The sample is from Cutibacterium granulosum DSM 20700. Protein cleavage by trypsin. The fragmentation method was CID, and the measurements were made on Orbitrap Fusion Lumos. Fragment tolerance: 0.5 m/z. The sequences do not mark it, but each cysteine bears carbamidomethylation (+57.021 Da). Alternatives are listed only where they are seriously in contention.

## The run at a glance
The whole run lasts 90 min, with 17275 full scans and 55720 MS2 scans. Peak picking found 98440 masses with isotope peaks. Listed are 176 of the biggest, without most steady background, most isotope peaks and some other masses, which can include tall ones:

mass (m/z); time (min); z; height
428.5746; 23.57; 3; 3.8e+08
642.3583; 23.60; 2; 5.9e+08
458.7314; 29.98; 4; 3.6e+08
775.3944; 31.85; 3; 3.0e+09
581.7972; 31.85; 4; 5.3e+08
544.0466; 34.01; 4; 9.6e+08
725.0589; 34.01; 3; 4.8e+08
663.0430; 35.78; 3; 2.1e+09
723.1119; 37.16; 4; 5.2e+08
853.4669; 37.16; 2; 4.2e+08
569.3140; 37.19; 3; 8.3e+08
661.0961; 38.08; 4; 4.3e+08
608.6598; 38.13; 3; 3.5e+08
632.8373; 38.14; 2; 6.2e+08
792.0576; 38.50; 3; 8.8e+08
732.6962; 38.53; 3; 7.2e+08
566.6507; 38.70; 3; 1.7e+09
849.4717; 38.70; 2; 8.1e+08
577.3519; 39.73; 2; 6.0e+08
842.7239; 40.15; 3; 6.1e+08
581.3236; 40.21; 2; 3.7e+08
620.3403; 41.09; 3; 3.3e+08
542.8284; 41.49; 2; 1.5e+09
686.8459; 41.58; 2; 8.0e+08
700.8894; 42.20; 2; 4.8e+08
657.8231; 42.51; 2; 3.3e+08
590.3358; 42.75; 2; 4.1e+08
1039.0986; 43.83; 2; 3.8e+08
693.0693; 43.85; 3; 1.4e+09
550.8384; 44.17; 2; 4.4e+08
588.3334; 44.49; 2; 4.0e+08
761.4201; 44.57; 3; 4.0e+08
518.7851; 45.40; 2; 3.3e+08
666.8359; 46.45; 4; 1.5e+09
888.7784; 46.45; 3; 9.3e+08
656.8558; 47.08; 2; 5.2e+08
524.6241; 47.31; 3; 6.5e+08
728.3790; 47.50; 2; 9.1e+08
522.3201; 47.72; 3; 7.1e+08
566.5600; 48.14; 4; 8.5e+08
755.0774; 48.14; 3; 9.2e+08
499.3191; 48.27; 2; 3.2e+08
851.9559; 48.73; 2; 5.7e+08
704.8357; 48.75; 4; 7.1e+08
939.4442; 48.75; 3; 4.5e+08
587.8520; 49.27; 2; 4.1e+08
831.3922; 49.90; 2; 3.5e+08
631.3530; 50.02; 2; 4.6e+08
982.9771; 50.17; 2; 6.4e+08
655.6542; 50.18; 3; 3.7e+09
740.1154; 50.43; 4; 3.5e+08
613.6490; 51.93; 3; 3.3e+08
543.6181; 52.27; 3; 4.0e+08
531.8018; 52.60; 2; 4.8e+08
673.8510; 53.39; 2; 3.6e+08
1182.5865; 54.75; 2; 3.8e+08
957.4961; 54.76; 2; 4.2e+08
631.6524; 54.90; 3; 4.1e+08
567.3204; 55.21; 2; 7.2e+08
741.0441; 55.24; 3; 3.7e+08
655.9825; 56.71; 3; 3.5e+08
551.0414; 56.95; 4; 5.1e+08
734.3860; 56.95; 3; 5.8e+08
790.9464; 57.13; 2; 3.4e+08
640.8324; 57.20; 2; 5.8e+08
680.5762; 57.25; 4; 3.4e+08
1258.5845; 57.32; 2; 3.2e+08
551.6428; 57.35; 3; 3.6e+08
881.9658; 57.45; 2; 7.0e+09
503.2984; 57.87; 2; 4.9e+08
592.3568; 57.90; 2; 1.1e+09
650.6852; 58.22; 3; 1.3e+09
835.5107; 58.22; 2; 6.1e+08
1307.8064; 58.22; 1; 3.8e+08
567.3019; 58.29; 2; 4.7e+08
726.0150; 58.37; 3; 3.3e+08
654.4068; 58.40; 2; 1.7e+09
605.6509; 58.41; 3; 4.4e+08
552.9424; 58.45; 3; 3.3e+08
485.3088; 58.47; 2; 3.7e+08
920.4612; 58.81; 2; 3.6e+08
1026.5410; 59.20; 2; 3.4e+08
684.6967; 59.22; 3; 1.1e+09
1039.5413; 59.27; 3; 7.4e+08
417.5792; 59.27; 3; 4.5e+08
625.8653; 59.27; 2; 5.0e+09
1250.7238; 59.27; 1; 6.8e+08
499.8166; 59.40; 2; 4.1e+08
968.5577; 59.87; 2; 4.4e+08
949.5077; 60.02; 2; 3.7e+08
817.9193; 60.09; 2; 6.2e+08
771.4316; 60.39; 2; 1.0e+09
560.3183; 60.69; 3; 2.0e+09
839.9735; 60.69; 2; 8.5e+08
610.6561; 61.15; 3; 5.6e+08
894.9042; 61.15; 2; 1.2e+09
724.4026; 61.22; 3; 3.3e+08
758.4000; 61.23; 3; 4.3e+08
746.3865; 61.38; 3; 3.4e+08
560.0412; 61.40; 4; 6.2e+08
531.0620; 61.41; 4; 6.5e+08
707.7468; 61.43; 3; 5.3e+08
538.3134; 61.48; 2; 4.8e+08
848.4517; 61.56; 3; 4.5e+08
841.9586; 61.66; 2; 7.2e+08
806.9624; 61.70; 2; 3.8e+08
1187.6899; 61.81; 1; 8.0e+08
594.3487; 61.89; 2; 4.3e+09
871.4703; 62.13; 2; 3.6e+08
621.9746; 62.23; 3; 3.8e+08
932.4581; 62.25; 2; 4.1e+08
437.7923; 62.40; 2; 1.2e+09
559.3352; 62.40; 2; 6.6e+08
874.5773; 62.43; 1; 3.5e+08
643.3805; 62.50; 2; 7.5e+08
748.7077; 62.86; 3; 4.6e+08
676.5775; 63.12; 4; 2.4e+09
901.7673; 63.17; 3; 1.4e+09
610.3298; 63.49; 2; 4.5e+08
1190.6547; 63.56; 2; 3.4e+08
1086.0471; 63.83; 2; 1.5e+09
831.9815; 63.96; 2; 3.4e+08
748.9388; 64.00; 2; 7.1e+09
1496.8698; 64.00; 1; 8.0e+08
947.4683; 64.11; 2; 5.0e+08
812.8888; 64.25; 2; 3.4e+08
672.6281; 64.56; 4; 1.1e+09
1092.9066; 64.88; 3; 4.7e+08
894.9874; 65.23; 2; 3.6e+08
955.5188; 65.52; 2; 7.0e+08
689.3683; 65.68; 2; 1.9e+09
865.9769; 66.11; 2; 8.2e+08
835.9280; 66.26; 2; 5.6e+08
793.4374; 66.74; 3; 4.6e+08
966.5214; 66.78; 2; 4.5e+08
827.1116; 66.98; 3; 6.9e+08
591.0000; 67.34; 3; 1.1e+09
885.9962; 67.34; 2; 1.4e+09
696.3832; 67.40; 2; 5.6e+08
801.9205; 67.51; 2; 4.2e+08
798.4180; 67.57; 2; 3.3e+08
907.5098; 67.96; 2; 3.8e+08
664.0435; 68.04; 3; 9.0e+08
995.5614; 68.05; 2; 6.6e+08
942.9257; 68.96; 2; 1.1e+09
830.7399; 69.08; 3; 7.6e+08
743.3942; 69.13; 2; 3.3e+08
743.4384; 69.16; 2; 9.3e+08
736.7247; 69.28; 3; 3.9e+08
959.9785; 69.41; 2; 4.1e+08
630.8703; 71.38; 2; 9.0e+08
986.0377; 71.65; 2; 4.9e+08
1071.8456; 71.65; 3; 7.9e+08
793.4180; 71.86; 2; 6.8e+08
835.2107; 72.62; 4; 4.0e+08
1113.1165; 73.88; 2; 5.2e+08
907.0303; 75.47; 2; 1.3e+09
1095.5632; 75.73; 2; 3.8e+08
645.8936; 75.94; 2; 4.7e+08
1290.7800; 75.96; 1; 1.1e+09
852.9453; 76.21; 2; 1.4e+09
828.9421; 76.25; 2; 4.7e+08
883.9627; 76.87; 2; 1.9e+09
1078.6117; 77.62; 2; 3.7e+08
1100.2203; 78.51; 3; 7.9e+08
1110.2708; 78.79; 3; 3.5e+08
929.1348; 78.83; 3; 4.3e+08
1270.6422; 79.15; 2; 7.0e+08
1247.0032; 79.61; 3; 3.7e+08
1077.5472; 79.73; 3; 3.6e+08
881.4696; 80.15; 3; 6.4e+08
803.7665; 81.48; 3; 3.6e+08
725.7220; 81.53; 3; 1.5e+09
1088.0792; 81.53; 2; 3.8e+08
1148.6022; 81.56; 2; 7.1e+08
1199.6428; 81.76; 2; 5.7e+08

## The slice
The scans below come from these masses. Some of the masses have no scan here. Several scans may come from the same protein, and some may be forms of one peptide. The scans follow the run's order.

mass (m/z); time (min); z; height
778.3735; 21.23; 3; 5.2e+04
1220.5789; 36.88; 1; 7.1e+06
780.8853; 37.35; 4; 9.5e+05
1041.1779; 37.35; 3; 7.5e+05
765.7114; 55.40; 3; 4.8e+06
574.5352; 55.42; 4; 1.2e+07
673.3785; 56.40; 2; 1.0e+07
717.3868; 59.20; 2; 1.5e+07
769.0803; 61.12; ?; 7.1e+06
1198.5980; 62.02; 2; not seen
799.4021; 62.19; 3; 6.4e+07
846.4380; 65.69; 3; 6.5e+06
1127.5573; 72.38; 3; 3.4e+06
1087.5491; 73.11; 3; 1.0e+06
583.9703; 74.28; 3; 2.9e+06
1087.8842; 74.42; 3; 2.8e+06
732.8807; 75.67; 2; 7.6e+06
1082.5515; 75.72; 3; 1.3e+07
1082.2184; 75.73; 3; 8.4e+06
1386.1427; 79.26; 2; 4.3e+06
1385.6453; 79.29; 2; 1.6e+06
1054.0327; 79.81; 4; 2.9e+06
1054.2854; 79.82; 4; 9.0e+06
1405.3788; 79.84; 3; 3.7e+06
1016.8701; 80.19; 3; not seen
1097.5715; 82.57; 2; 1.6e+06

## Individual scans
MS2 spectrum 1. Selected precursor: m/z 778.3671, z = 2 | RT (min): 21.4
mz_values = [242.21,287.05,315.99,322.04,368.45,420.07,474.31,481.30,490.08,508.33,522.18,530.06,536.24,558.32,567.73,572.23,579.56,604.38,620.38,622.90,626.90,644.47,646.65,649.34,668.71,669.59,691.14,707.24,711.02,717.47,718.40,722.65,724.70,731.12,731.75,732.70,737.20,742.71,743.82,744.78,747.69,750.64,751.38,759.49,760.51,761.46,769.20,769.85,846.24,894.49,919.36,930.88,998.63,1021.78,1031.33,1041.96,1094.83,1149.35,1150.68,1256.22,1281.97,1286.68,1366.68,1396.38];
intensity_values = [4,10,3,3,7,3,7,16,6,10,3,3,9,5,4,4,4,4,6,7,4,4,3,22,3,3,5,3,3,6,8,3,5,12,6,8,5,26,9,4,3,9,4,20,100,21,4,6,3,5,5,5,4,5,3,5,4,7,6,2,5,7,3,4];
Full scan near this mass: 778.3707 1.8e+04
Peak annotations: a3 (242.21), a5 (508.33), b5 (536.24), a8 (751.38), b9 (894.49), y9 (919.36), y11 (1149.35), y12 (1286.68)
Matches:
  GIVHETAADAEADEK, uncertain
Source protein: Cupin (H641_01376, U1F2Q0), if the peptide is right

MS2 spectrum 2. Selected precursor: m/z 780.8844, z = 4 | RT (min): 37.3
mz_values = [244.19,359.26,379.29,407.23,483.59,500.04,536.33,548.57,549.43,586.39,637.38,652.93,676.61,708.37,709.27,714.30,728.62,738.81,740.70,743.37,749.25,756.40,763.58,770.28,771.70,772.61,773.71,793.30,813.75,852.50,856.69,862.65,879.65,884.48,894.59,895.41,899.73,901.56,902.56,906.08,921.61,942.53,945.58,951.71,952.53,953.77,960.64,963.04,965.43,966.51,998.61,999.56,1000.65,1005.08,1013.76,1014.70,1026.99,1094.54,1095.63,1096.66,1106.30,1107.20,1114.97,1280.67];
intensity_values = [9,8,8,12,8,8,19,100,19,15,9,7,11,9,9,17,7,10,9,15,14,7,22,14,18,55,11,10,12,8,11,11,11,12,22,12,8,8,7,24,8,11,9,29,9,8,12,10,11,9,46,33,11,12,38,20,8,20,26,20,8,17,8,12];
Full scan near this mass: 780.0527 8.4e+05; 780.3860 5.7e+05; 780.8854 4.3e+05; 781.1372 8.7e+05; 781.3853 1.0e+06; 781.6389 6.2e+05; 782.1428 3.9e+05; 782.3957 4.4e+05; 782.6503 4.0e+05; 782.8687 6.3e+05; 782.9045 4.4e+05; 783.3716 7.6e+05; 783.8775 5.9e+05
Peak annotations: y2 (244.19), a4 (379.29), b4 (407.23), y8^2 (500.04), b5 (536.33), y9^2 (548.57), y5 (586.39), b6 (637.38), y17^3 (652.93), b7 (708.37), y20^3 (743.37), y6 (772.61), y6 iso1 (773.71), y15^2 (856.69), y24^3 (862.65), y7-17 (884.48), b9 (894.59), b9 iso1 (895.41), y7 (901.56), b19^2 (963.04), b10 (965.43), y8 (998.61), y8 iso1 (999.56), b20^2 (1013.76), b11 (1094.54), y9 (1095.63), y9 iso1 (1096.66), b13 (1280.67)
Matches:
  GIVHETAADAEADEKSGKDTPPEWTIQPK, secure
Source protein: Cupin (H641_01376, U1F2Q0)

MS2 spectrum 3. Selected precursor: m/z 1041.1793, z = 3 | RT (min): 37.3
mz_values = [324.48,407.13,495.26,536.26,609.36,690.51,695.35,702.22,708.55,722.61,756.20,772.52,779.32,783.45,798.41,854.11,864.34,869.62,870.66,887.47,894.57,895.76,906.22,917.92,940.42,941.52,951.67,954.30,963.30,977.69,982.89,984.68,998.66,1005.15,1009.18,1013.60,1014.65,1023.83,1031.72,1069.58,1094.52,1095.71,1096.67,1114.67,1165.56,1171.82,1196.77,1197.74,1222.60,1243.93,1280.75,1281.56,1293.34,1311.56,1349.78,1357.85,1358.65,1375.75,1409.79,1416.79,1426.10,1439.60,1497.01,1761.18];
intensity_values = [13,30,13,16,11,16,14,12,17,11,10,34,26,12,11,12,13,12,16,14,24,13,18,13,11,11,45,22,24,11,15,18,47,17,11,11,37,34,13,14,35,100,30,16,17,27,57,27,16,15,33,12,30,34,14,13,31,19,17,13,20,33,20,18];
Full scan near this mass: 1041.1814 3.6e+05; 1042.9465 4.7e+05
Peak annotations: b4 (407.13), b5 (536.26), b7-18 (690.51), b7 (708.55), y6 (772.52), b8 (779.32), b9 (894.57), b9 iso1 (895.76), b19^2 (963.30), y8 (998.66), b20^2 (1013.60), y19-18^2 (1069.58), b11 (1094.52), y9 (1095.71), y9 iso1 (1096.67), b12 (1165.56), y21^2 (1171.82), y10 (1196.77), y10 iso1 (1197.74), b13 (1280.75), b13 iso1 (1281.56), y24^2 (1293.34), y11 (1311.56), y25^2 (1357.85), b14 (1409.79), y26^2 (1426.10), b27^2 or y12 (1439.60), y13 (1497.01)
Matches:
  GIVHETAADAEADEKSGKDTPPEWTIQPK at M+1, secure
Source protein: Cupin (H641_01376, U1F2Q0)

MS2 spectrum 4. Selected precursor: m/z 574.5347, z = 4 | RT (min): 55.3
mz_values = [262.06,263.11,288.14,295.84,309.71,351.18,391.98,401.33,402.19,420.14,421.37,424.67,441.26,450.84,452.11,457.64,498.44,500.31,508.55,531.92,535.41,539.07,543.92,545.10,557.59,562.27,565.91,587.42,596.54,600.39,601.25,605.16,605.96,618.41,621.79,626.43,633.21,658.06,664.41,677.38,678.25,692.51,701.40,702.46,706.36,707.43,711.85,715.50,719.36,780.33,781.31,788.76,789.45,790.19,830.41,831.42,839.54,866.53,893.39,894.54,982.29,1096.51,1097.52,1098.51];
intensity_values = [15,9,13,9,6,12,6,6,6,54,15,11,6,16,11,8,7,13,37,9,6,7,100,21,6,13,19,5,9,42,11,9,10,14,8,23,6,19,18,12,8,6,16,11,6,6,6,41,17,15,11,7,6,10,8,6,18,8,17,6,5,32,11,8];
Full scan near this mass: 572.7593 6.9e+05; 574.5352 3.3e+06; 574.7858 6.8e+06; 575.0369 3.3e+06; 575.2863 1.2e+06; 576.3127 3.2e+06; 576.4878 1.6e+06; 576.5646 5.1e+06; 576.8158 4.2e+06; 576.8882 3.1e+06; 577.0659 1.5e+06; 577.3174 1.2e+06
Peak annotations: y2 (288.14), b4-18 (402.19), b4 (420.14), y8^2 (450.84), b5-17 (500.31), y9^2 (508.55), y10^2 (543.92), b11-18^2 (596.54), y11^2 (600.39), b11^2 (605.16), b6 (618.41), y12^2 (658.06), y6 (692.51), b7-18 (701.40), y13-18^2 (706.36), y13^2 (715.50), b7 (719.36), y15-18^2 (830.41), y15^2 (839.54), b8 (866.53), b10 (1096.51), b10 iso1 (1097.52)
Matches:
  ASFNPTTFDDLADAHPGLHLR, secure
Source protein: Peptidase M13 (L860_01010, A0A9X5LUL2)

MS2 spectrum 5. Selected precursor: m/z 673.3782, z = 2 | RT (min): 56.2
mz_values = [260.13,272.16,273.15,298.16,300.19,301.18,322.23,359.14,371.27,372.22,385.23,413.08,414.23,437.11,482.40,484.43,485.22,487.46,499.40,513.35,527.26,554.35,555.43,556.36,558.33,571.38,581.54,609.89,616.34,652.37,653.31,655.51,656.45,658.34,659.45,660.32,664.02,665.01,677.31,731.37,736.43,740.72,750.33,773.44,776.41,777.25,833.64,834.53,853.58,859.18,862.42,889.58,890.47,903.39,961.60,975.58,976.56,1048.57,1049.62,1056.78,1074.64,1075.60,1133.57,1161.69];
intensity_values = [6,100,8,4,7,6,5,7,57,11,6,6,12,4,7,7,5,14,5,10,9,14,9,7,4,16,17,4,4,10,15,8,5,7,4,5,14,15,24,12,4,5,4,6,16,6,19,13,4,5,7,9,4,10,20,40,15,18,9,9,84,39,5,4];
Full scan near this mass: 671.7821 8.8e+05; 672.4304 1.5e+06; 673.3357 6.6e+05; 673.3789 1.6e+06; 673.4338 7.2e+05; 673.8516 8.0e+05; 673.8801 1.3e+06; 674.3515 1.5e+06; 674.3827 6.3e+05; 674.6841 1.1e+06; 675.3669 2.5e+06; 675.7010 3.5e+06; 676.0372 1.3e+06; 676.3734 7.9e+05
Peak annotations: y2 (272.16), b3 (298.16), y3 (371.27), y3 iso1 (372.22), b4 (385.23), y4 (484.43), b5 (513.35), y5 (555.43), y10^2 (581.54), y6-18 (652.37), y6-17 (653.31), b6-18 (658.34), b7-18 (773.44), y7 (833.64), y7 iso1 (834.53), b8 (862.42), y8 (961.60), b9 (975.58), b9 iso1 (976.56), y9 (1048.57), y9 iso1 (1049.62), b10 (1074.64), b10 iso1 (1075.60), y10 (1161.69)
Matches:
  ALISQYDALVPR, secure
Source protein: Peptidase M13 (L860_01010, A0A9X5LUL2)

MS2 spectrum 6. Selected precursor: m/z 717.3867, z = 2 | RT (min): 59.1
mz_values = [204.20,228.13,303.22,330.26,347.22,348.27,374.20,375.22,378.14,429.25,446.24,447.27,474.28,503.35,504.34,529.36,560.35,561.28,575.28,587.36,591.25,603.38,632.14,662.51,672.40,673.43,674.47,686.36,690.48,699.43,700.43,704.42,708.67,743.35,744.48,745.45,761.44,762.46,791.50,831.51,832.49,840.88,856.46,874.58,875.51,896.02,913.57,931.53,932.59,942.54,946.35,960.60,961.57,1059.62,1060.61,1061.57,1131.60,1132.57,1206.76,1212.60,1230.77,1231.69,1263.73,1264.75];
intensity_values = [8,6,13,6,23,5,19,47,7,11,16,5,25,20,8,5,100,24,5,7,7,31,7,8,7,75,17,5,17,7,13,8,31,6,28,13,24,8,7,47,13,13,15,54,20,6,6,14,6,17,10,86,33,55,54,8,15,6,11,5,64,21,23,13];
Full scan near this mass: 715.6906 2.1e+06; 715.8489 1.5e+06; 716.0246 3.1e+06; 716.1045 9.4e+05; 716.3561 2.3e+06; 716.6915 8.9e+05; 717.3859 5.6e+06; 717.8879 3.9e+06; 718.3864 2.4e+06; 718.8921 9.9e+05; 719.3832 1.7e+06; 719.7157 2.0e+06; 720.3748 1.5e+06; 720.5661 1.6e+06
Peak annotations: y2 (204.20), b3 (228.13), y3 (303.22), a4 (347.22), y4 (374.20), b4 (375.22), a5 (446.24), b5 (474.28), y5 (503.35), y5 iso1 (504.34), y6 (560.35), y6 iso1 (561.28), a6 (575.28), b6 (603.38), b7-18 (672.40), y7 (673.43), y7 iso1 (674.47), b7 (690.48), precursor-18^2 (708.67), b8-18 (743.35), y8 (744.48), y8 iso1 (745.45), b8 (761.44), b8 iso1 (762.46), y9 (831.51), y9 iso1 (832.49), b9-18 (856.46), b9 (874.58), b9 iso1 (875.51), b10-18 (913.57), b10 (931.53), b10 iso1 (932.59), y10-18 (942.54), y10 (960.60), y10 iso1 (961.57), y11 (1059.62), b12 (1131.60), b12 iso1 (1132.57), y12 (1206.76), b13-18 (1212.60), b13 (1230.77), b13 iso1 (1231.69), y13 (1263.73), y13 iso1 (1264.75)
Matches:
  AVGFVESAIGEAVGK, secure
Source protein: Peptidase M13 (L860_01010, A0A9X5LUL2)

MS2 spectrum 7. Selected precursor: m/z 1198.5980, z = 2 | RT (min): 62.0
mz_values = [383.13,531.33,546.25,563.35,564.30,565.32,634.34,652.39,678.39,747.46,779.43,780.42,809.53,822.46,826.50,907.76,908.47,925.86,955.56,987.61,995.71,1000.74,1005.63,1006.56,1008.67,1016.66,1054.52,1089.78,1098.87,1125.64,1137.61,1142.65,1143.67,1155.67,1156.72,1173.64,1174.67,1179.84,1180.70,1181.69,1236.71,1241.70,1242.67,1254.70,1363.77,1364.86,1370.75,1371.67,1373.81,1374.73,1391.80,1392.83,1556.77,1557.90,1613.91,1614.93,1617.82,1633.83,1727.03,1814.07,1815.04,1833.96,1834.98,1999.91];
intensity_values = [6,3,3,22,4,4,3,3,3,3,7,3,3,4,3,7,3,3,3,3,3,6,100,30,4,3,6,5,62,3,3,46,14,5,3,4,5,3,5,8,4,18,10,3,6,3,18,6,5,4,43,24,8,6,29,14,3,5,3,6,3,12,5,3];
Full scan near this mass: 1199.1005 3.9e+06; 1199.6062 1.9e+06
Peak annotations: y4 (563.35), y4 iso1 (564.30), b7-18 (652.39), y5 (678.39), y6 (779.43), y6 iso1 (780.42), b15^2 (809.53), b9-18 (822.46), y15^2 (907.76), y7 (908.47), y8-18 (987.61), y17^2 (1000.74), y8 (1005.63), y8 iso1 (1006.56), b10-18 (1008.67), y19^2 (1098.87), y9-17 (1125.64), b11-18 (1137.61), y9 (1142.65), y9 iso1 (1143.67), b11 (1155.67), b11 iso1 (1156.72), b12-18 (1236.71), y10 (1241.70), y10 iso1 (1242.67), b12 (1254.70), a13 (1363.77), y11 (1370.75), y11 iso1 (1371.67), b13-18 (1373.81), b13-18 iso1 (1374.73), b13 (1391.80), b13 iso1 (1392.83), y12 (1556.77), y12 iso1 (1557.90), y13 (1613.91), y13 iso1 (1614.93), b15 (1617.82), y14 (1727.03), y15 (1814.07), y15 iso1 (1815.04), b17 (1833.96), b17 iso1 (1834.98), y17 (1999.91)
Matches:
  SIPVGESIGWEVHPETDQFLR, secure
Source protein: Cupin (H641_01376, U1F2Q0)

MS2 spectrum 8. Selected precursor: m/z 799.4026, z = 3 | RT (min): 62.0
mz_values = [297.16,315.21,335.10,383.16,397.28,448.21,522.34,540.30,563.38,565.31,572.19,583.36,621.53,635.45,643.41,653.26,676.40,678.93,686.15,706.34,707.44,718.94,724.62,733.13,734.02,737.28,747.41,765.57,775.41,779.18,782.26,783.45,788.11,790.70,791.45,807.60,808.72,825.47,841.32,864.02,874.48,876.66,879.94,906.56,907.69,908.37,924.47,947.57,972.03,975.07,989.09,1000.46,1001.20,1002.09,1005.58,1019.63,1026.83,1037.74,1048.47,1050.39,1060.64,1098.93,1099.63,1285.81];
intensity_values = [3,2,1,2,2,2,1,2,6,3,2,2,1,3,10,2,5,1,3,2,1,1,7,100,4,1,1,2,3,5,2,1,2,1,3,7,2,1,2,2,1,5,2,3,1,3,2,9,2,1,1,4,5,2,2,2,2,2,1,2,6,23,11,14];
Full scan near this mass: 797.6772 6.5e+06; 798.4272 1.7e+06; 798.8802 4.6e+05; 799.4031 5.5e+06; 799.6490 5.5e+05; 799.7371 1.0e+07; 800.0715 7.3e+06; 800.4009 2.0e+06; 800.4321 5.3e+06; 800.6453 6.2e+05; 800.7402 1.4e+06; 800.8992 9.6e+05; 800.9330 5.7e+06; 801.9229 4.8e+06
Same neutral mass as scan 7, at another charge and at about the same time. Recurring here: that scan's y4, y7, y8, y17^2 and y19^2.
Peak annotations: y4 (563.38), b6-18 (565.31), y19^3 (733.13), y13^2 (807.60), y7 (908.37), y17^2 (1000.46), y8 (1005.58), y19^2 (1098.93)
Matches:
  SIPVGESIGWEVHPETDQFLR, secure
Source protein: Cupin (H641_01376, U1F2Q0)

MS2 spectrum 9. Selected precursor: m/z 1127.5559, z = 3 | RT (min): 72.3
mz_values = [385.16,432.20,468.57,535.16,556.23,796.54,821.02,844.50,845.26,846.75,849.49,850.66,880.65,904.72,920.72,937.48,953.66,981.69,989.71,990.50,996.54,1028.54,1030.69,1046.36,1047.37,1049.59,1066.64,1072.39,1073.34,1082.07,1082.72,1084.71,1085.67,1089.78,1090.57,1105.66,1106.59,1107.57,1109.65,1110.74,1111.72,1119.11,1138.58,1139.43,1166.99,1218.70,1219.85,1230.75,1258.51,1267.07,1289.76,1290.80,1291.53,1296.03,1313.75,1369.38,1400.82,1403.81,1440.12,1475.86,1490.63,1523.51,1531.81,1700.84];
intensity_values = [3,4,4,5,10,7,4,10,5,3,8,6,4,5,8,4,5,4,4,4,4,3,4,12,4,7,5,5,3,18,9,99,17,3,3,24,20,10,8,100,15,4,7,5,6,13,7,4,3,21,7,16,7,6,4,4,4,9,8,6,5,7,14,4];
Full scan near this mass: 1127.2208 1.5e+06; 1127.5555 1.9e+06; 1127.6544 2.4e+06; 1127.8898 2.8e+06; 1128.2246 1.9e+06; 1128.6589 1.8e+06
Peak annotations: y8 (849.49), y9 (920.72), b10-17 (1028.54), b20^2 (1046.36), b21^2 (1082.07), b11-18 (1084.71), b11-18 iso1 (1085.67), y11 (1105.66), y11 iso1 (1106.59), b22^2 (1138.58), y12 (1218.70), y12 iso1 (1219.85), b25^2 (1267.07), y13 (1289.76), y27^2 (1403.81), b28^2 (1440.12)
Matches:
  VTTTGDLQ(deam)IDGHHSVEDTAIALGQAMSQALGDK, favoured
Source protein: Imidazoleglycerol-phosphate dehydratase (hisB, U1FFQ0), if the peptide is right

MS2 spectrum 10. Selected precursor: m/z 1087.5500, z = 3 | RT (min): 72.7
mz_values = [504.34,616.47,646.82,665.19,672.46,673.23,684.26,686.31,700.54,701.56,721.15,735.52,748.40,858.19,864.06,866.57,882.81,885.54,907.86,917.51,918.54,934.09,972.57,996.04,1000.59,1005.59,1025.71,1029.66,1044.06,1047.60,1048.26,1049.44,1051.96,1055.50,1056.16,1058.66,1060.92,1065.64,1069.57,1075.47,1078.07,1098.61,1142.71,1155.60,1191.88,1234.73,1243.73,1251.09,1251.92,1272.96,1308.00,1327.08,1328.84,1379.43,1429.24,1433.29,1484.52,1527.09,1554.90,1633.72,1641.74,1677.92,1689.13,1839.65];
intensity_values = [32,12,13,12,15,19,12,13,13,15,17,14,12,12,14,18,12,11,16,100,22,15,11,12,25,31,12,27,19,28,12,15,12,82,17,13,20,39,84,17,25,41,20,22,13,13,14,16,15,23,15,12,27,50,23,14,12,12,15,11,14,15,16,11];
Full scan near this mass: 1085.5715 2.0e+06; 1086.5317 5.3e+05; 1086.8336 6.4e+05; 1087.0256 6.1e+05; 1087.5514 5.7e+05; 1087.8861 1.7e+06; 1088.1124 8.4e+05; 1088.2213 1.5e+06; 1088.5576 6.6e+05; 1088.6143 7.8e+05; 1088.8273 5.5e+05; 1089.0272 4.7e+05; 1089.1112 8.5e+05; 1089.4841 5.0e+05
Relative to scan 8, this peptide measures about 864.44 Da heavier. Recurring here: scan 8's y8, y17^2 and y19^2.
Peak annotations: b4 (504.34), b6-18 or y18^3 (700.54), y14^2 (864.06), y15^2 (907.86), y17^2 (1000.59), y8 (1005.59), b9-18 (1047.60), b9 (1065.64), y19^2 (1098.61), y9 (1142.71), b11-18 (1243.73), y23^2 (1328.84), y24^2 (1379.43)
Matches:
  YLQVTLM(ox)SIPVGESIGWEVHPETDQFLR, probable
Source protein: Cupin (H641_01376, U1F2Q0)

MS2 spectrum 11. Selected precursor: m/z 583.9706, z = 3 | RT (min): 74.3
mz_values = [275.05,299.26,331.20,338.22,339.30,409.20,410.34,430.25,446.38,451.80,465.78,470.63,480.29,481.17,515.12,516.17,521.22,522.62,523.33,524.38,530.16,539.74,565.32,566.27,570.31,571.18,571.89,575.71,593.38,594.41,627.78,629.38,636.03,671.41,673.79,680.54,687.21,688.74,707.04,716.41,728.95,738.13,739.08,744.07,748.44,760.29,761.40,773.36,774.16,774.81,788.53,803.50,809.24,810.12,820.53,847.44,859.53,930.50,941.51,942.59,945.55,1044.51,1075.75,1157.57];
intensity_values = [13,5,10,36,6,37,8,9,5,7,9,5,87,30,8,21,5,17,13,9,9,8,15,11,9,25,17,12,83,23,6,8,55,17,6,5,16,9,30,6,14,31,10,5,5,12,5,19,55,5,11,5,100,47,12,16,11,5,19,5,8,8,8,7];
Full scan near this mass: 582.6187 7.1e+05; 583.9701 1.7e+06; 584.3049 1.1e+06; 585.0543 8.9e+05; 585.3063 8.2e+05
Peak annotations: y2 (338.22), y3 (409.20), y3 iso1 (410.34), b7^2 (430.25), y8^2 (446.38), b8^2 (465.78), y4 (480.29), y4 iso1 (481.17), b9^2 (522.62), b10-18^2 (570.31), y5 (593.38), y5 iso1 (594.41), b5-18 (629.38), b11^2 (636.03), b12^2 (671.41), b13^2 (707.04), b6 (760.29), b6 iso1 (761.40), b14^2 (788.53), y7-17 (803.50), y7 (820.53), b7 (859.53), b8 (930.50), b9 (1044.51), b10 (1157.57)
Matches:
  ERMDDLVANLLAAYR, secure
Source protein: Peptidase M13 (L860_01010, A0A9X5LUL2)

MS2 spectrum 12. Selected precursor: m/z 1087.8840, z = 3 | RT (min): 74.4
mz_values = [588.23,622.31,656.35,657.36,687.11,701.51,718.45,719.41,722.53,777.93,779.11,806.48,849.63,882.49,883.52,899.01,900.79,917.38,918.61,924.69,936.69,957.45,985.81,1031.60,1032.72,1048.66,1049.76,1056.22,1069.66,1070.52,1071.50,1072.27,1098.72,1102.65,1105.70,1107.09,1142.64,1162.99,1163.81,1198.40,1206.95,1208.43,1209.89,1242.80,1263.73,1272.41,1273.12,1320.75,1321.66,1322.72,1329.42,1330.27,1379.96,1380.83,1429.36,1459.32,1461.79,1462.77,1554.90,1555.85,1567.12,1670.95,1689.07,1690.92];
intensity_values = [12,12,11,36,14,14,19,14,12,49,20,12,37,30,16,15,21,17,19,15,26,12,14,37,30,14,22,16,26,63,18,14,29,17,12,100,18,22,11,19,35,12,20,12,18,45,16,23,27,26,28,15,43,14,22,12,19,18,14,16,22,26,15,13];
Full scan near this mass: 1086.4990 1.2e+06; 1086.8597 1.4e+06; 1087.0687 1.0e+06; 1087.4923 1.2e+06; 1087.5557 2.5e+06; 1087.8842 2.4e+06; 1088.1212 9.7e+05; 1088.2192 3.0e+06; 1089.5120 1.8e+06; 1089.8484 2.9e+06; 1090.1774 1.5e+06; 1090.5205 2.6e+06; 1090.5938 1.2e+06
Peak annotations: b5-17 (588.23), b6 (718.45), y19^2 (1098.72), y9 (1142.64), y22^2 (1272.41)
Matches:
  YLQVTLM(ox)SIPVGESIGWEVHPETDQFLR at M+1, outside chance
Source protein: Cupin (H641_01376, U1F2Q0), if the peptide is right

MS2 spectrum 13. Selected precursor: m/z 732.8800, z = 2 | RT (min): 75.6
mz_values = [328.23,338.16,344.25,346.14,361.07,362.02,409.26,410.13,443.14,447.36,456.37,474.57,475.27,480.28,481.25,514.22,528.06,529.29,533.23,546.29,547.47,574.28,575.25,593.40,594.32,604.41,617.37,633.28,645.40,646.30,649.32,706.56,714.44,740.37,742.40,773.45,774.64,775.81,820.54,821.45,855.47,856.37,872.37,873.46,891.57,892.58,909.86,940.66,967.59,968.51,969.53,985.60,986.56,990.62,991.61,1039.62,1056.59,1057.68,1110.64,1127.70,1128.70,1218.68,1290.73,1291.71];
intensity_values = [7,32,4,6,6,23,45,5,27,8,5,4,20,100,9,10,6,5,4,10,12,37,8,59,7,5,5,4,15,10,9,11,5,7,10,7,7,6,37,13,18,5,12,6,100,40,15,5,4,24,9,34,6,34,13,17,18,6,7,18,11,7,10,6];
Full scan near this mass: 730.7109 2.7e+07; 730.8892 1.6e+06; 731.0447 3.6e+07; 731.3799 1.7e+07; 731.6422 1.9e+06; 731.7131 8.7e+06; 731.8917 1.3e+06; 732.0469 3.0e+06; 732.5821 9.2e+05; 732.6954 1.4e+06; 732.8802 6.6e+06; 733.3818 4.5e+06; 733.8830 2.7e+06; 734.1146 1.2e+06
Compared with scan 11, this peptide measures about 285.14 Da lighter. The peaks in common include that scan's y2, y3, y4, y5 and y7. Moved by the same mass: that scan's b6 to 475.27 (b4 here), b7 to 574.28 (b5 here), b8 to 645.40 (b6 here), b10 to 872.37 (b8 here).
Peak annotations: y2 (338.16), b3-18 (344.25), b3 (362.02), y3 (409.26), y3 iso1 (410.13), b4 (475.27), y4 (480.28), y4 iso1 (481.25), a5 (546.29), b5 (574.28), b5 iso1 (575.25), y5 (593.40), y5 iso1 (594.32), a6 (617.37), b6 (645.40), y6 (706.56), b7-17 (742.40), y7 (820.54), y7 iso1 (821.45), b8-17 (855.47), b8-17 iso1 (856.37), b8 (872.37), b8 iso1 (873.46), y8 (891.57), y8 iso1 (892.58), b9-18 (967.59), b9-17 (968.51), b9-17 iso1 (969.53), b9 (985.60), b9 iso1 (986.56), y9 (990.62), y9 iso1 (991.61), b10-17 (1039.62), b10 (1056.59), b10 iso1 (1057.68), b11-17 (1110.64), b11 (1127.70), b11 iso1 (1128.70), y11 (1218.68), b12 (1290.73), b12 iso1 (1291.71)
Matches:
  MDDLVANLLAAYR, secure
Source protein: Peptidase M13 (L860_01010, A0A9X5LUL2)

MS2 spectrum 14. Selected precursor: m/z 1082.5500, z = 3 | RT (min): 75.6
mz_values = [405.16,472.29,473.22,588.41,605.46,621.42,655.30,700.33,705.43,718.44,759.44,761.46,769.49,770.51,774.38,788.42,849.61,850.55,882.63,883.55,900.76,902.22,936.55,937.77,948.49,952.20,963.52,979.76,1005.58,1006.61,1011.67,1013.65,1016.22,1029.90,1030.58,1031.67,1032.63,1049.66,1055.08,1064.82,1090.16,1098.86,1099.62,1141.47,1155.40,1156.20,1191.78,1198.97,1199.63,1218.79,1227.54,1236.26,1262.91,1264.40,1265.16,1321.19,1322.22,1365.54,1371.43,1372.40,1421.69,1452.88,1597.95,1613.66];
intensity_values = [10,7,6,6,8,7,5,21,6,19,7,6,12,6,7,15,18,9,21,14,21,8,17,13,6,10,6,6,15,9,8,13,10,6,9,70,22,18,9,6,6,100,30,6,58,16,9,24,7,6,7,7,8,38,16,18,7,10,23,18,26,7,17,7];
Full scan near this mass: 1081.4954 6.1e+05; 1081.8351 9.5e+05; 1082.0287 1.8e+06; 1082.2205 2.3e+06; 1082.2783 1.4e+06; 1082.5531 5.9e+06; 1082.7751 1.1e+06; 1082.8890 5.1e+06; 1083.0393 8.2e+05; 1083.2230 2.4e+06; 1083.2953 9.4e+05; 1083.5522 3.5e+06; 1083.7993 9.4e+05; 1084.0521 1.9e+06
Peak annotations: b3 (405.16), b5-17 (588.41), b5 (605.46), y10^2 (621.42), b6 (718.44), y6-18 (761.46), b7 (849.61), b7 iso1 (850.55), b8 (936.55), y8 (1005.58), y8 iso1 (1006.61), b9-18 (1031.67), b9 (1049.66), y19^2 (1098.86), y20^2 (1155.40), y21^2 (1198.97), y22^2 (1264.40), y24^2 (1371.43)
Matches:
  YLQVTLMSIPVGESIGWEVHPETDQFLR at M+1, outside chance
  YLQVTLMSIPVGESIGWEVHPETDQ(deam)FLR, outside chance
The extra dalton could be deamidation or an isotope peak.
Source protein: Cupin (H641_01376, U1F2Q0), if the peptide is right

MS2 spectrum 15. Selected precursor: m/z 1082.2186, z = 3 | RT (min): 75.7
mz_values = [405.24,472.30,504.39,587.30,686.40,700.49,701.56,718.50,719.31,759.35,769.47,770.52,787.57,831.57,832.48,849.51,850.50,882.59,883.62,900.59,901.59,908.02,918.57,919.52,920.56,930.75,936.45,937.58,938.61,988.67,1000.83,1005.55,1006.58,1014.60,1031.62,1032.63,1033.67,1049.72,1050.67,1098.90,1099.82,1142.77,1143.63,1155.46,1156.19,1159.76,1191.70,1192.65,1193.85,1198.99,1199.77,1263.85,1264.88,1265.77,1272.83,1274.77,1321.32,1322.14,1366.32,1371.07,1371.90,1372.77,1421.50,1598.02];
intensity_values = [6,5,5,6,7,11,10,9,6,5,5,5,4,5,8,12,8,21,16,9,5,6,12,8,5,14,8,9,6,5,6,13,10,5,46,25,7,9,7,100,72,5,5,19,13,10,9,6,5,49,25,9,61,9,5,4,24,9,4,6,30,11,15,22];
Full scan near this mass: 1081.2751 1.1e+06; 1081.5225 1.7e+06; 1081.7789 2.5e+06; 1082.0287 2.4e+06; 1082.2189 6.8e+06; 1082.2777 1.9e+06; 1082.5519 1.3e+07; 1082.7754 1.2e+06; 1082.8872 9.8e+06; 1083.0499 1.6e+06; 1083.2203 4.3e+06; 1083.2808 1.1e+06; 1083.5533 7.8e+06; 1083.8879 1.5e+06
Compared with scan 10, this peptide measures about 15.99 Da lighter. The peaks in common include scan 10's b4, y8 and y19^2. Moved by the same mass, divided by the ion's charge: scan 10's b9 to 1049.72, y24^2 to 1371.07.
Peak annotations: b3 (405.24), b4 (504.39), b5-18 (587.30), b6-18 or y18^3 (700.49), b6 (718.50), b7-18 (831.57), b7-17 (832.48), b7 (849.51), b7 iso1 (850.50), b8-18 (918.57), b8 (936.45), y8 (1005.55), y8 iso1 (1006.58), b9-18 (1031.62), b9-18 iso1 (1032.63), b9 (1049.72), b9 iso1 (1050.67), y19^2 (1098.90), y20^2 (1155.46), y21^2 (1198.99), y24^2 (1371.07)
Matches:
  YLQVTLMSIPVGESIGWEVHPETDQFLR, probable
Source protein: Cupin (H641_01376, U1F2Q0)

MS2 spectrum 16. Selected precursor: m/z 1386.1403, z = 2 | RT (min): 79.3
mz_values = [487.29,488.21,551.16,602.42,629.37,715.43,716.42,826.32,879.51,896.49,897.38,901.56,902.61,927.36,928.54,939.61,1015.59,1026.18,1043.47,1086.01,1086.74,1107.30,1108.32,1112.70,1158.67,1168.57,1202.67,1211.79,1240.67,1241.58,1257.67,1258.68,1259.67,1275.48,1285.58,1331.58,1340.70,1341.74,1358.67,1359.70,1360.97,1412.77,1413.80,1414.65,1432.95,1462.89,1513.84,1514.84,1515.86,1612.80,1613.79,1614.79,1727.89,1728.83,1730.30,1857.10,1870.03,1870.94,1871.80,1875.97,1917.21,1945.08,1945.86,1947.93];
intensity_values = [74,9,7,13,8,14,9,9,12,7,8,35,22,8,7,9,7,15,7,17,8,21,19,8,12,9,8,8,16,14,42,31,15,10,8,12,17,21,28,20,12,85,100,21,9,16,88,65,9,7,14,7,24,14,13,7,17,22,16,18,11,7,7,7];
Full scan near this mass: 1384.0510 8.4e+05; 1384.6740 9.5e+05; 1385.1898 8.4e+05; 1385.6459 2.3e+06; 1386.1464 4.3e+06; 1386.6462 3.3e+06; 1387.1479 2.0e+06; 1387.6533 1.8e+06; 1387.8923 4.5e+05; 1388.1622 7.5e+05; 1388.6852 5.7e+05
Peak annotations: y4 (487.29), y4 iso1 (488.21), y5 (602.42), y6 (715.43), b8-17 (879.51), b8 (896.49), y7 (901.56), y7 iso1 (902.61), a9 (1015.59), b9 (1043.47), y19^2 (1112.70), b10 (1158.67), b11-17 (1240.67), b11-17 iso1 (1241.58), b11 (1257.67), b11 iso1 (1258.68), b12-18 (1340.70), b12-17 (1341.74), b12 (1358.67), b12 iso1 (1359.70), y12 (1412.77), y13 (1513.84), y13 iso1 (1514.84), y14 (1612.80), y15 (1727.89), y15 iso1 (1728.83), y16-18 (1857.10), b17 (1870.03), b17 iso1 (1870.94)
Matches:
  NVDAFYDAFDVTPDDALWLDPSQR at M+1, secure
Source protein: Peptidase M13 (L860_01010, A0A9X5LUL2)

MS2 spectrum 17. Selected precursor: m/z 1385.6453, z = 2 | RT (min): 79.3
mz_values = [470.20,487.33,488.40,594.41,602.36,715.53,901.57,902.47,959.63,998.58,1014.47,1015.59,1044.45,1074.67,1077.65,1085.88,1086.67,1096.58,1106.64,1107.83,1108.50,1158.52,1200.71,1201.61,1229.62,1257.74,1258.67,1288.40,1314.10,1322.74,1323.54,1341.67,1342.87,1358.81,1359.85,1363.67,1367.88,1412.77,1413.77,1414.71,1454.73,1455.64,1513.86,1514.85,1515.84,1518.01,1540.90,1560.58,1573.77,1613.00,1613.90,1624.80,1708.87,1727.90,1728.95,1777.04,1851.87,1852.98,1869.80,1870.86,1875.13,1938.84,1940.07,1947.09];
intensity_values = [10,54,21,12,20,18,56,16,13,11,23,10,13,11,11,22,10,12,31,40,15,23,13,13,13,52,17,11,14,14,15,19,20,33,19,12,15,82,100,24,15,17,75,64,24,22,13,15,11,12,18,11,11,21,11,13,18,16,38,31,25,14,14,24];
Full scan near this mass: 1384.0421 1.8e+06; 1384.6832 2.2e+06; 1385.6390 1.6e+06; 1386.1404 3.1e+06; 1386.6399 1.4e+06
Peak annotations: y4 (487.33), y4 iso1 (488.40), y5 (602.36), y6 (715.53), y7 (901.57), y7 iso1 (902.47), y8 (1014.47), y9 (1085.88), b10 (1158.52), y10 (1200.71), y10 iso1 (1201.61), a11 (1229.62), b11 (1257.74), b11 iso1 (1258.67), b12-17 (1341.67), b12-17 iso1 (1342.87), b12 (1358.81), b12 iso1 (1359.85), y12 (1412.77), b13 (1455.64), y13 (1513.86), y13 iso1 (1514.85), y14 (1613.00), y15 (1727.90), y15 iso1 (1728.95), b17-18 (1851.87), b17-18 iso1 (1852.98), b17 (1869.80), b17 iso1 (1870.86), y16 (1875.13)
Matches:
  NVDAFYDAFDVTPDDALWLDPSQR, probable
Source protein: Peptidase M13 (L860_01010, A0A9X5LUL2)

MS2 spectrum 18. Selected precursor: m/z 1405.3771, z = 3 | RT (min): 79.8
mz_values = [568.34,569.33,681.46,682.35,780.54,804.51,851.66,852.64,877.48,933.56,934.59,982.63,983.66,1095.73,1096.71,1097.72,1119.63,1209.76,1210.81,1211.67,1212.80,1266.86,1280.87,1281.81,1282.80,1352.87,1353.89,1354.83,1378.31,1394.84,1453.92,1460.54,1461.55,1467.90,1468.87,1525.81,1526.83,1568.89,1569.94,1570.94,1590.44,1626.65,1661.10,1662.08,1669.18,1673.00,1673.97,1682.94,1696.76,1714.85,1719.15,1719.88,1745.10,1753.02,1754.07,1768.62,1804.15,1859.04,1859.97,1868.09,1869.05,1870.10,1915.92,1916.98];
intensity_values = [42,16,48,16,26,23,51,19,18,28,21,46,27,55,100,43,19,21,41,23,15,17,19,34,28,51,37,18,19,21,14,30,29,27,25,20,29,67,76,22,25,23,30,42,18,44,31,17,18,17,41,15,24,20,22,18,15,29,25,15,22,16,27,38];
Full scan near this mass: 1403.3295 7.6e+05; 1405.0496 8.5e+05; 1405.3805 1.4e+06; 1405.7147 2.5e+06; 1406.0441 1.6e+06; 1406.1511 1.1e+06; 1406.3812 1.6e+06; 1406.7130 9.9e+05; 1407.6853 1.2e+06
Peak annotations: y5 (568.34), y5 iso1 (569.33), y6 (681.46), y6 iso1 (682.35), y7 (780.54), y8 (851.66), y8 iso1 (852.64), y9 (982.63), y9 iso1 (983.66), y10 (1095.73), y11 (1210.81), y11 iso1 (1211.67), y12 (1281.81), y12 iso1 (1282.80), y13 (1352.87), y13 iso1 (1353.89), y14 (1467.90), y14 iso1 (1468.87), y15 (1568.89), y15 iso1 (1569.94), y30^2 (1590.44), y33^2 (1719.15), y17 (1753.02), y17 iso1 (1754.07), y34^2 (1768.62), y35^2 (1804.15), y18 (1868.09)
Matches:
  FMDVDAVDAAGTTPLRPYLAQ(deam)IDAITDAADLMAVLGAQHR, uncertain
Source protein: Peptidase M13 (L860_01010, A0A9X5LUL2), if the peptide is right

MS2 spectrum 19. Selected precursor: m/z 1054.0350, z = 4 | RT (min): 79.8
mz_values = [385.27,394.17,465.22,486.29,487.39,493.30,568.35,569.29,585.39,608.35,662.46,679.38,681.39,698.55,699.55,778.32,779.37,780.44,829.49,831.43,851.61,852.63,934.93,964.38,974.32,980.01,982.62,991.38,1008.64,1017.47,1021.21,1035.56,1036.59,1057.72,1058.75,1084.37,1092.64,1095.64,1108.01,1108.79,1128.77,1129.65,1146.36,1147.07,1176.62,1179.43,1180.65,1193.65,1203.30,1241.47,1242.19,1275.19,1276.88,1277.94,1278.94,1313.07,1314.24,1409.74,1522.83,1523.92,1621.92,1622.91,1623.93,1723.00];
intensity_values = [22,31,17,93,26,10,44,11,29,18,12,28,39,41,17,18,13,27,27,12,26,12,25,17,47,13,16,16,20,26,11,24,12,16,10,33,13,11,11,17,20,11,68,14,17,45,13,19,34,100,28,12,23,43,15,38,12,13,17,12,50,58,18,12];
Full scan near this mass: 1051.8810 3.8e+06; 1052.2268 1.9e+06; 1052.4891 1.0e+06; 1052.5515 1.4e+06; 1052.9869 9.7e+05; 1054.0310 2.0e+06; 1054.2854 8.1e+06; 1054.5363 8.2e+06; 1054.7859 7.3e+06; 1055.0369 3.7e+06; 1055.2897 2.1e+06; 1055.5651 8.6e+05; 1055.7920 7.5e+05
Peak annotations: b3 (394.17), a4 (465.22), b4 (493.30), y5 (568.35), y5 iso1 (569.29), b5 (608.35), b6 (679.38), y6 (681.39), b7 (778.32), y7 (780.44), y8 (851.61), y8 iso1 (852.63), b9 (964.38), y27^3 (974.32), y9 (982.62), y19^2 (991.38), b10-18 or b19^2 (1017.47), b10 (1035.56), b10 iso1 (1036.59), y31^3 (1084.37), b11 (1092.64), y10 (1095.64), y32^3 or b21-18^2 (1108.01), y33^3 (1146.36), y22^2 (1147.07), y34^3 (1179.43), b12 or y11-17 (1193.65), y36^3 (1241.47)
Matches:
  FMDVDAVDAAGTTPLRPYLAQIDAITDAADLMAVLGAQHR, secure
Source protein: Peptidase M13 (L860_01010, A0A9X5LUL2)

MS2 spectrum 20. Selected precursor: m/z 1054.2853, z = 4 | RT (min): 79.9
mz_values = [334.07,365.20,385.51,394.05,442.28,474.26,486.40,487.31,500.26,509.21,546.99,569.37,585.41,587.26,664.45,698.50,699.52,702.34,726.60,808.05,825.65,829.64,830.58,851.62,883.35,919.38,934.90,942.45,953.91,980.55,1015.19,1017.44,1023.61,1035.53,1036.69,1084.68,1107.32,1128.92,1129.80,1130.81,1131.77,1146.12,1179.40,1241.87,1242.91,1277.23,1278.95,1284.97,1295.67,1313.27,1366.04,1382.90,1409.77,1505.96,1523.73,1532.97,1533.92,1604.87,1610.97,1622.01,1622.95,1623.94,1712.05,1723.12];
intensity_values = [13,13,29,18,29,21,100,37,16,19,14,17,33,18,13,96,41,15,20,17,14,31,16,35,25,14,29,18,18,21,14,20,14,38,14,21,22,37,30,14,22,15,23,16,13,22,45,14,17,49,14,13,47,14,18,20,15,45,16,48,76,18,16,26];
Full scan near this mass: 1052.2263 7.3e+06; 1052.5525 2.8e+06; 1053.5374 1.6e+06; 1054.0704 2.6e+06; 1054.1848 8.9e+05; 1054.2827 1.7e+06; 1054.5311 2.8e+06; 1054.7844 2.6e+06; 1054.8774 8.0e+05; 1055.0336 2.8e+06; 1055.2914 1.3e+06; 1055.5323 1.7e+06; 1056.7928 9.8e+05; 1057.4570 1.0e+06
Peak annotations: b3 (394.05), y6-17 (664.45), y8 (851.62), b10-18 or b19^2 (1017.44), b10 (1035.53), b10 iso1 (1036.69), y33^3 (1146.12), y24^2 (1277.23)
Matches:
  FMDVDAVDAAGTTPLRPYLAQIDAITDAADLMAVLGAQHR at M+1, uncertain
  MSAFIVETRYDPAHEEERLAIRPQHLQYLDGLMER, outside chance
The evidence is split between these peptides.
Source protein: Peptidase M13 (L860_01010, A0A9X5LUL2), if the peptide is right

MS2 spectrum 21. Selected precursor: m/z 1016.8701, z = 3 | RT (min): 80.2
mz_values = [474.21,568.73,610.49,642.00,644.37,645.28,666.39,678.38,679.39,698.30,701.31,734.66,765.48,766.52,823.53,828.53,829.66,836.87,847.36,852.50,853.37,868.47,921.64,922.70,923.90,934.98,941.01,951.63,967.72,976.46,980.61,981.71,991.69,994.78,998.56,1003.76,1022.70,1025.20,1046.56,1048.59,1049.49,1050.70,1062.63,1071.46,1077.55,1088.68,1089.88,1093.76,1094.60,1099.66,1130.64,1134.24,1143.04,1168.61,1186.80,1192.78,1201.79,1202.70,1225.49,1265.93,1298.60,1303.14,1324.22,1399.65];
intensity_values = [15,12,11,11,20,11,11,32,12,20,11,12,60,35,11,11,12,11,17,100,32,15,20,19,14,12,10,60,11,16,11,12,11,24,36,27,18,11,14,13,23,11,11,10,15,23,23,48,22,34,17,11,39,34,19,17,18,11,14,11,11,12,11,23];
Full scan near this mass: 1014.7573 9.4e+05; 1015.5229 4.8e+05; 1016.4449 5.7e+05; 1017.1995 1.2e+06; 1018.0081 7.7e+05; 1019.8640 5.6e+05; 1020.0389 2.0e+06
Peak annotations: y5 (678.38), y5 iso1 (679.39), y6 (765.48), y6 iso1 (766.52), y7 (852.50), y7 iso1 (853.37), y8 (951.63), y9 (1022.70), b20^2 (1049.49), b9 (1088.68), y10 (1093.76), y10 iso1 (1094.60), b22^2 (1143.04), b10-17 (1168.61), y11 (1192.78)
Matches:
  WRDFSGLLIPEGSLVDAVAAVSSFQLDR, probable
Source protein: Peptidase M13 (L860_01010, A0A9X5LUL2)

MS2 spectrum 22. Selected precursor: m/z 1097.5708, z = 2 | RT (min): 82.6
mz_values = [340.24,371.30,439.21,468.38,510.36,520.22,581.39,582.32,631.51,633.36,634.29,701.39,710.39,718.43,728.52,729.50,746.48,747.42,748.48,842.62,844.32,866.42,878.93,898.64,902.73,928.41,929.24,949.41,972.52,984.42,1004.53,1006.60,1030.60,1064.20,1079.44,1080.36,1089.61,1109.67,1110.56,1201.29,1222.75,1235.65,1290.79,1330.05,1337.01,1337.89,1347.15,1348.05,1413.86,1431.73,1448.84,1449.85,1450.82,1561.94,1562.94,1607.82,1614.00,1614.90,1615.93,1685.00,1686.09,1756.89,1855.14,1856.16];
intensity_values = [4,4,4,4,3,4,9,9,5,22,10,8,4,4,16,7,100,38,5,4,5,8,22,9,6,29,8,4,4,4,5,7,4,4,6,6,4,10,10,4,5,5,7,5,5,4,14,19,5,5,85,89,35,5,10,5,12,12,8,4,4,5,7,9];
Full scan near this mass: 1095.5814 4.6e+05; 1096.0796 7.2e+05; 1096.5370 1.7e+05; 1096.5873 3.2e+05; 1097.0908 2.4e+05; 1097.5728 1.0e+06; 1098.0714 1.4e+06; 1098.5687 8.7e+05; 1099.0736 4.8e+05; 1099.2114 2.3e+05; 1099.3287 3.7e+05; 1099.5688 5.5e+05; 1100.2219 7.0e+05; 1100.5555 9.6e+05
Peak annotations: y3 (340.24), y4 (439.21), y5 (510.36), b5 (520.22), y6 (581.39), b6 (633.36), b6 iso1 (634.29), a7 (718.43), b7-18 (728.52), b7-18 iso1 (729.50), b7 (746.48), b7 iso1 (747.42), y9 (866.42), b9 (972.52), y13 (1222.75), y15 (1448.84), y15 iso1 (1449.85), y16 (1561.94), b16 (1614.00), b16 iso1 (1614.90), b17 (1685.00), b17 iso1 (1686.09), b19 (1855.14), b19 iso1 (1856.16)
Matches:
  DFSGLLIPEGSLVDAVAAVSSF, probable
Source protein: Peptidase M13 (L860_01010, A0A9X5LUL2)

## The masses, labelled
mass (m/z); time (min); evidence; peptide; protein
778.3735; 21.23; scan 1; GIVHETAADAEADEK (uncertain); Cupin (U1F2Q0), if the peptide is right
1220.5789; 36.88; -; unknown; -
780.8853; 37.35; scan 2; GIVHETAADAEADEKSGKDTPPEWTIQPK; Cupin (U1F2Q0)
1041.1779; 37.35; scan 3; GIVHETAADAEADEKSGKDTPPEWTIQPK at M+1; Cupin (U1F2Q0)
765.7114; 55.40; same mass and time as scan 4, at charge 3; ASFNPTTFDDLADAHPGLHLR; Peptidase M13 (A0A9X5LUL2)
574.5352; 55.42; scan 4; ASFNPTTFDDLADAHPGLHLR; Peptidase M13 (A0A9X5LUL2)
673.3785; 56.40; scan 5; ALISQYDALVPR; Peptidase M13 (A0A9X5LUL2)
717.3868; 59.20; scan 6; AVGFVESAIGEAVGK; Peptidase M13 (A0A9X5LUL2)
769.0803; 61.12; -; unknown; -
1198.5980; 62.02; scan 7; SIPVGESIGWEVHPETDQFLR; Cupin (U1F2Q0)
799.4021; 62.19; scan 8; SIPVGESIGWEVHPETDQFLR; Cupin (U1F2Q0)
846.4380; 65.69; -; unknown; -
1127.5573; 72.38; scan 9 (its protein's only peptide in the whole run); VTTTGDLQ(deam)IDGHHSVEDTAIALGQAMSQALGDK (uncertain); hisB, if the peptide is right (rests on one peptide)
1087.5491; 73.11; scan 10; YLQVTLM(ox)SIPVGESIGWEVHPETDQFLR; Cupin (U1F2Q0)
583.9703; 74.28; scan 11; ERMDDLVANLLAAYR; Peptidase M13 (A0A9X5LUL2)
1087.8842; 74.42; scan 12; YLQVTLM(ox)SIPVGESIGWEVHPETDQFLR at M+1 (only a guess); Cupin (U1F2Q0), if the peptide is right
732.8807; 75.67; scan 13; MDDLVANLLAAYR; Peptidase M13 (A0A9X5LUL2)
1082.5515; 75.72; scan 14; YLQVTLMSIPVGESIGWEVHPETDQFLR at M+1 (only a guess); Cupin (U1F2Q0), if the peptide is right
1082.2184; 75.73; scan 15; YLQVTLMSIPVGESIGWEVHPETDQFLR; Cupin (U1F2Q0)
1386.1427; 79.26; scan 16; NVDAFYDAFDVTPDDALWLDPSQR at M+1; Peptidase M13 (A0A9X5LUL2)
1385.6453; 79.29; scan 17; NVDAFYDAFDVTPDDALWLDPSQR; Peptidase M13 (A0A9X5LUL2)
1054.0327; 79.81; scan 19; FMDVDAVDAAGTTPLRPYLAQIDAITDAADLMAVLGAQHR; Peptidase M13 (A0A9X5LUL2)
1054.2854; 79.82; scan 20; FMDVDAVDAAGTTPLRPYLAQIDAITDAADLMAVLGAQHR at M+1 (uncertain); Peptidase M13 (A0A9X5LUL2), if the peptide is right
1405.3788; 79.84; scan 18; FMDVDAVDAAGTTPLRPYLAQ(deam)IDAITDAADLMAVLGAQHR (uncertain); Peptidase M13 (A0A9X5LUL2), if the peptide is right
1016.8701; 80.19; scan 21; WRDFSGLLIPEGSLVDAVAAVSSFQLDR; Peptidase M13 (A0A9X5LUL2)
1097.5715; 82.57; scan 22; DFSGLLIPEGSLVDAVAAVSSF; Peptidase M13 (A0A9X5LUL2)

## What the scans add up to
- Scans 2, 3, 7, 8, 10 and 15: 3 peptides of Cupin (H641_01376, U1F2Q0). These scans cover residues 34-61 and 124-152 of its 152 residues. Scans 1, 12 and 14 may belong here too.
- Scans 4, 5, 6, 11, 13, 16, 17, 19, 21 and 22: 9 peptides of Peptidase M13 (L860_01010, A0A9X5LUL2). These scans cover residues 90-129, 224-244, 328-342, 355-369, 403-430, 530-541 and 635-658 of its 662 residues. Scans 18 and 20 may belong here too.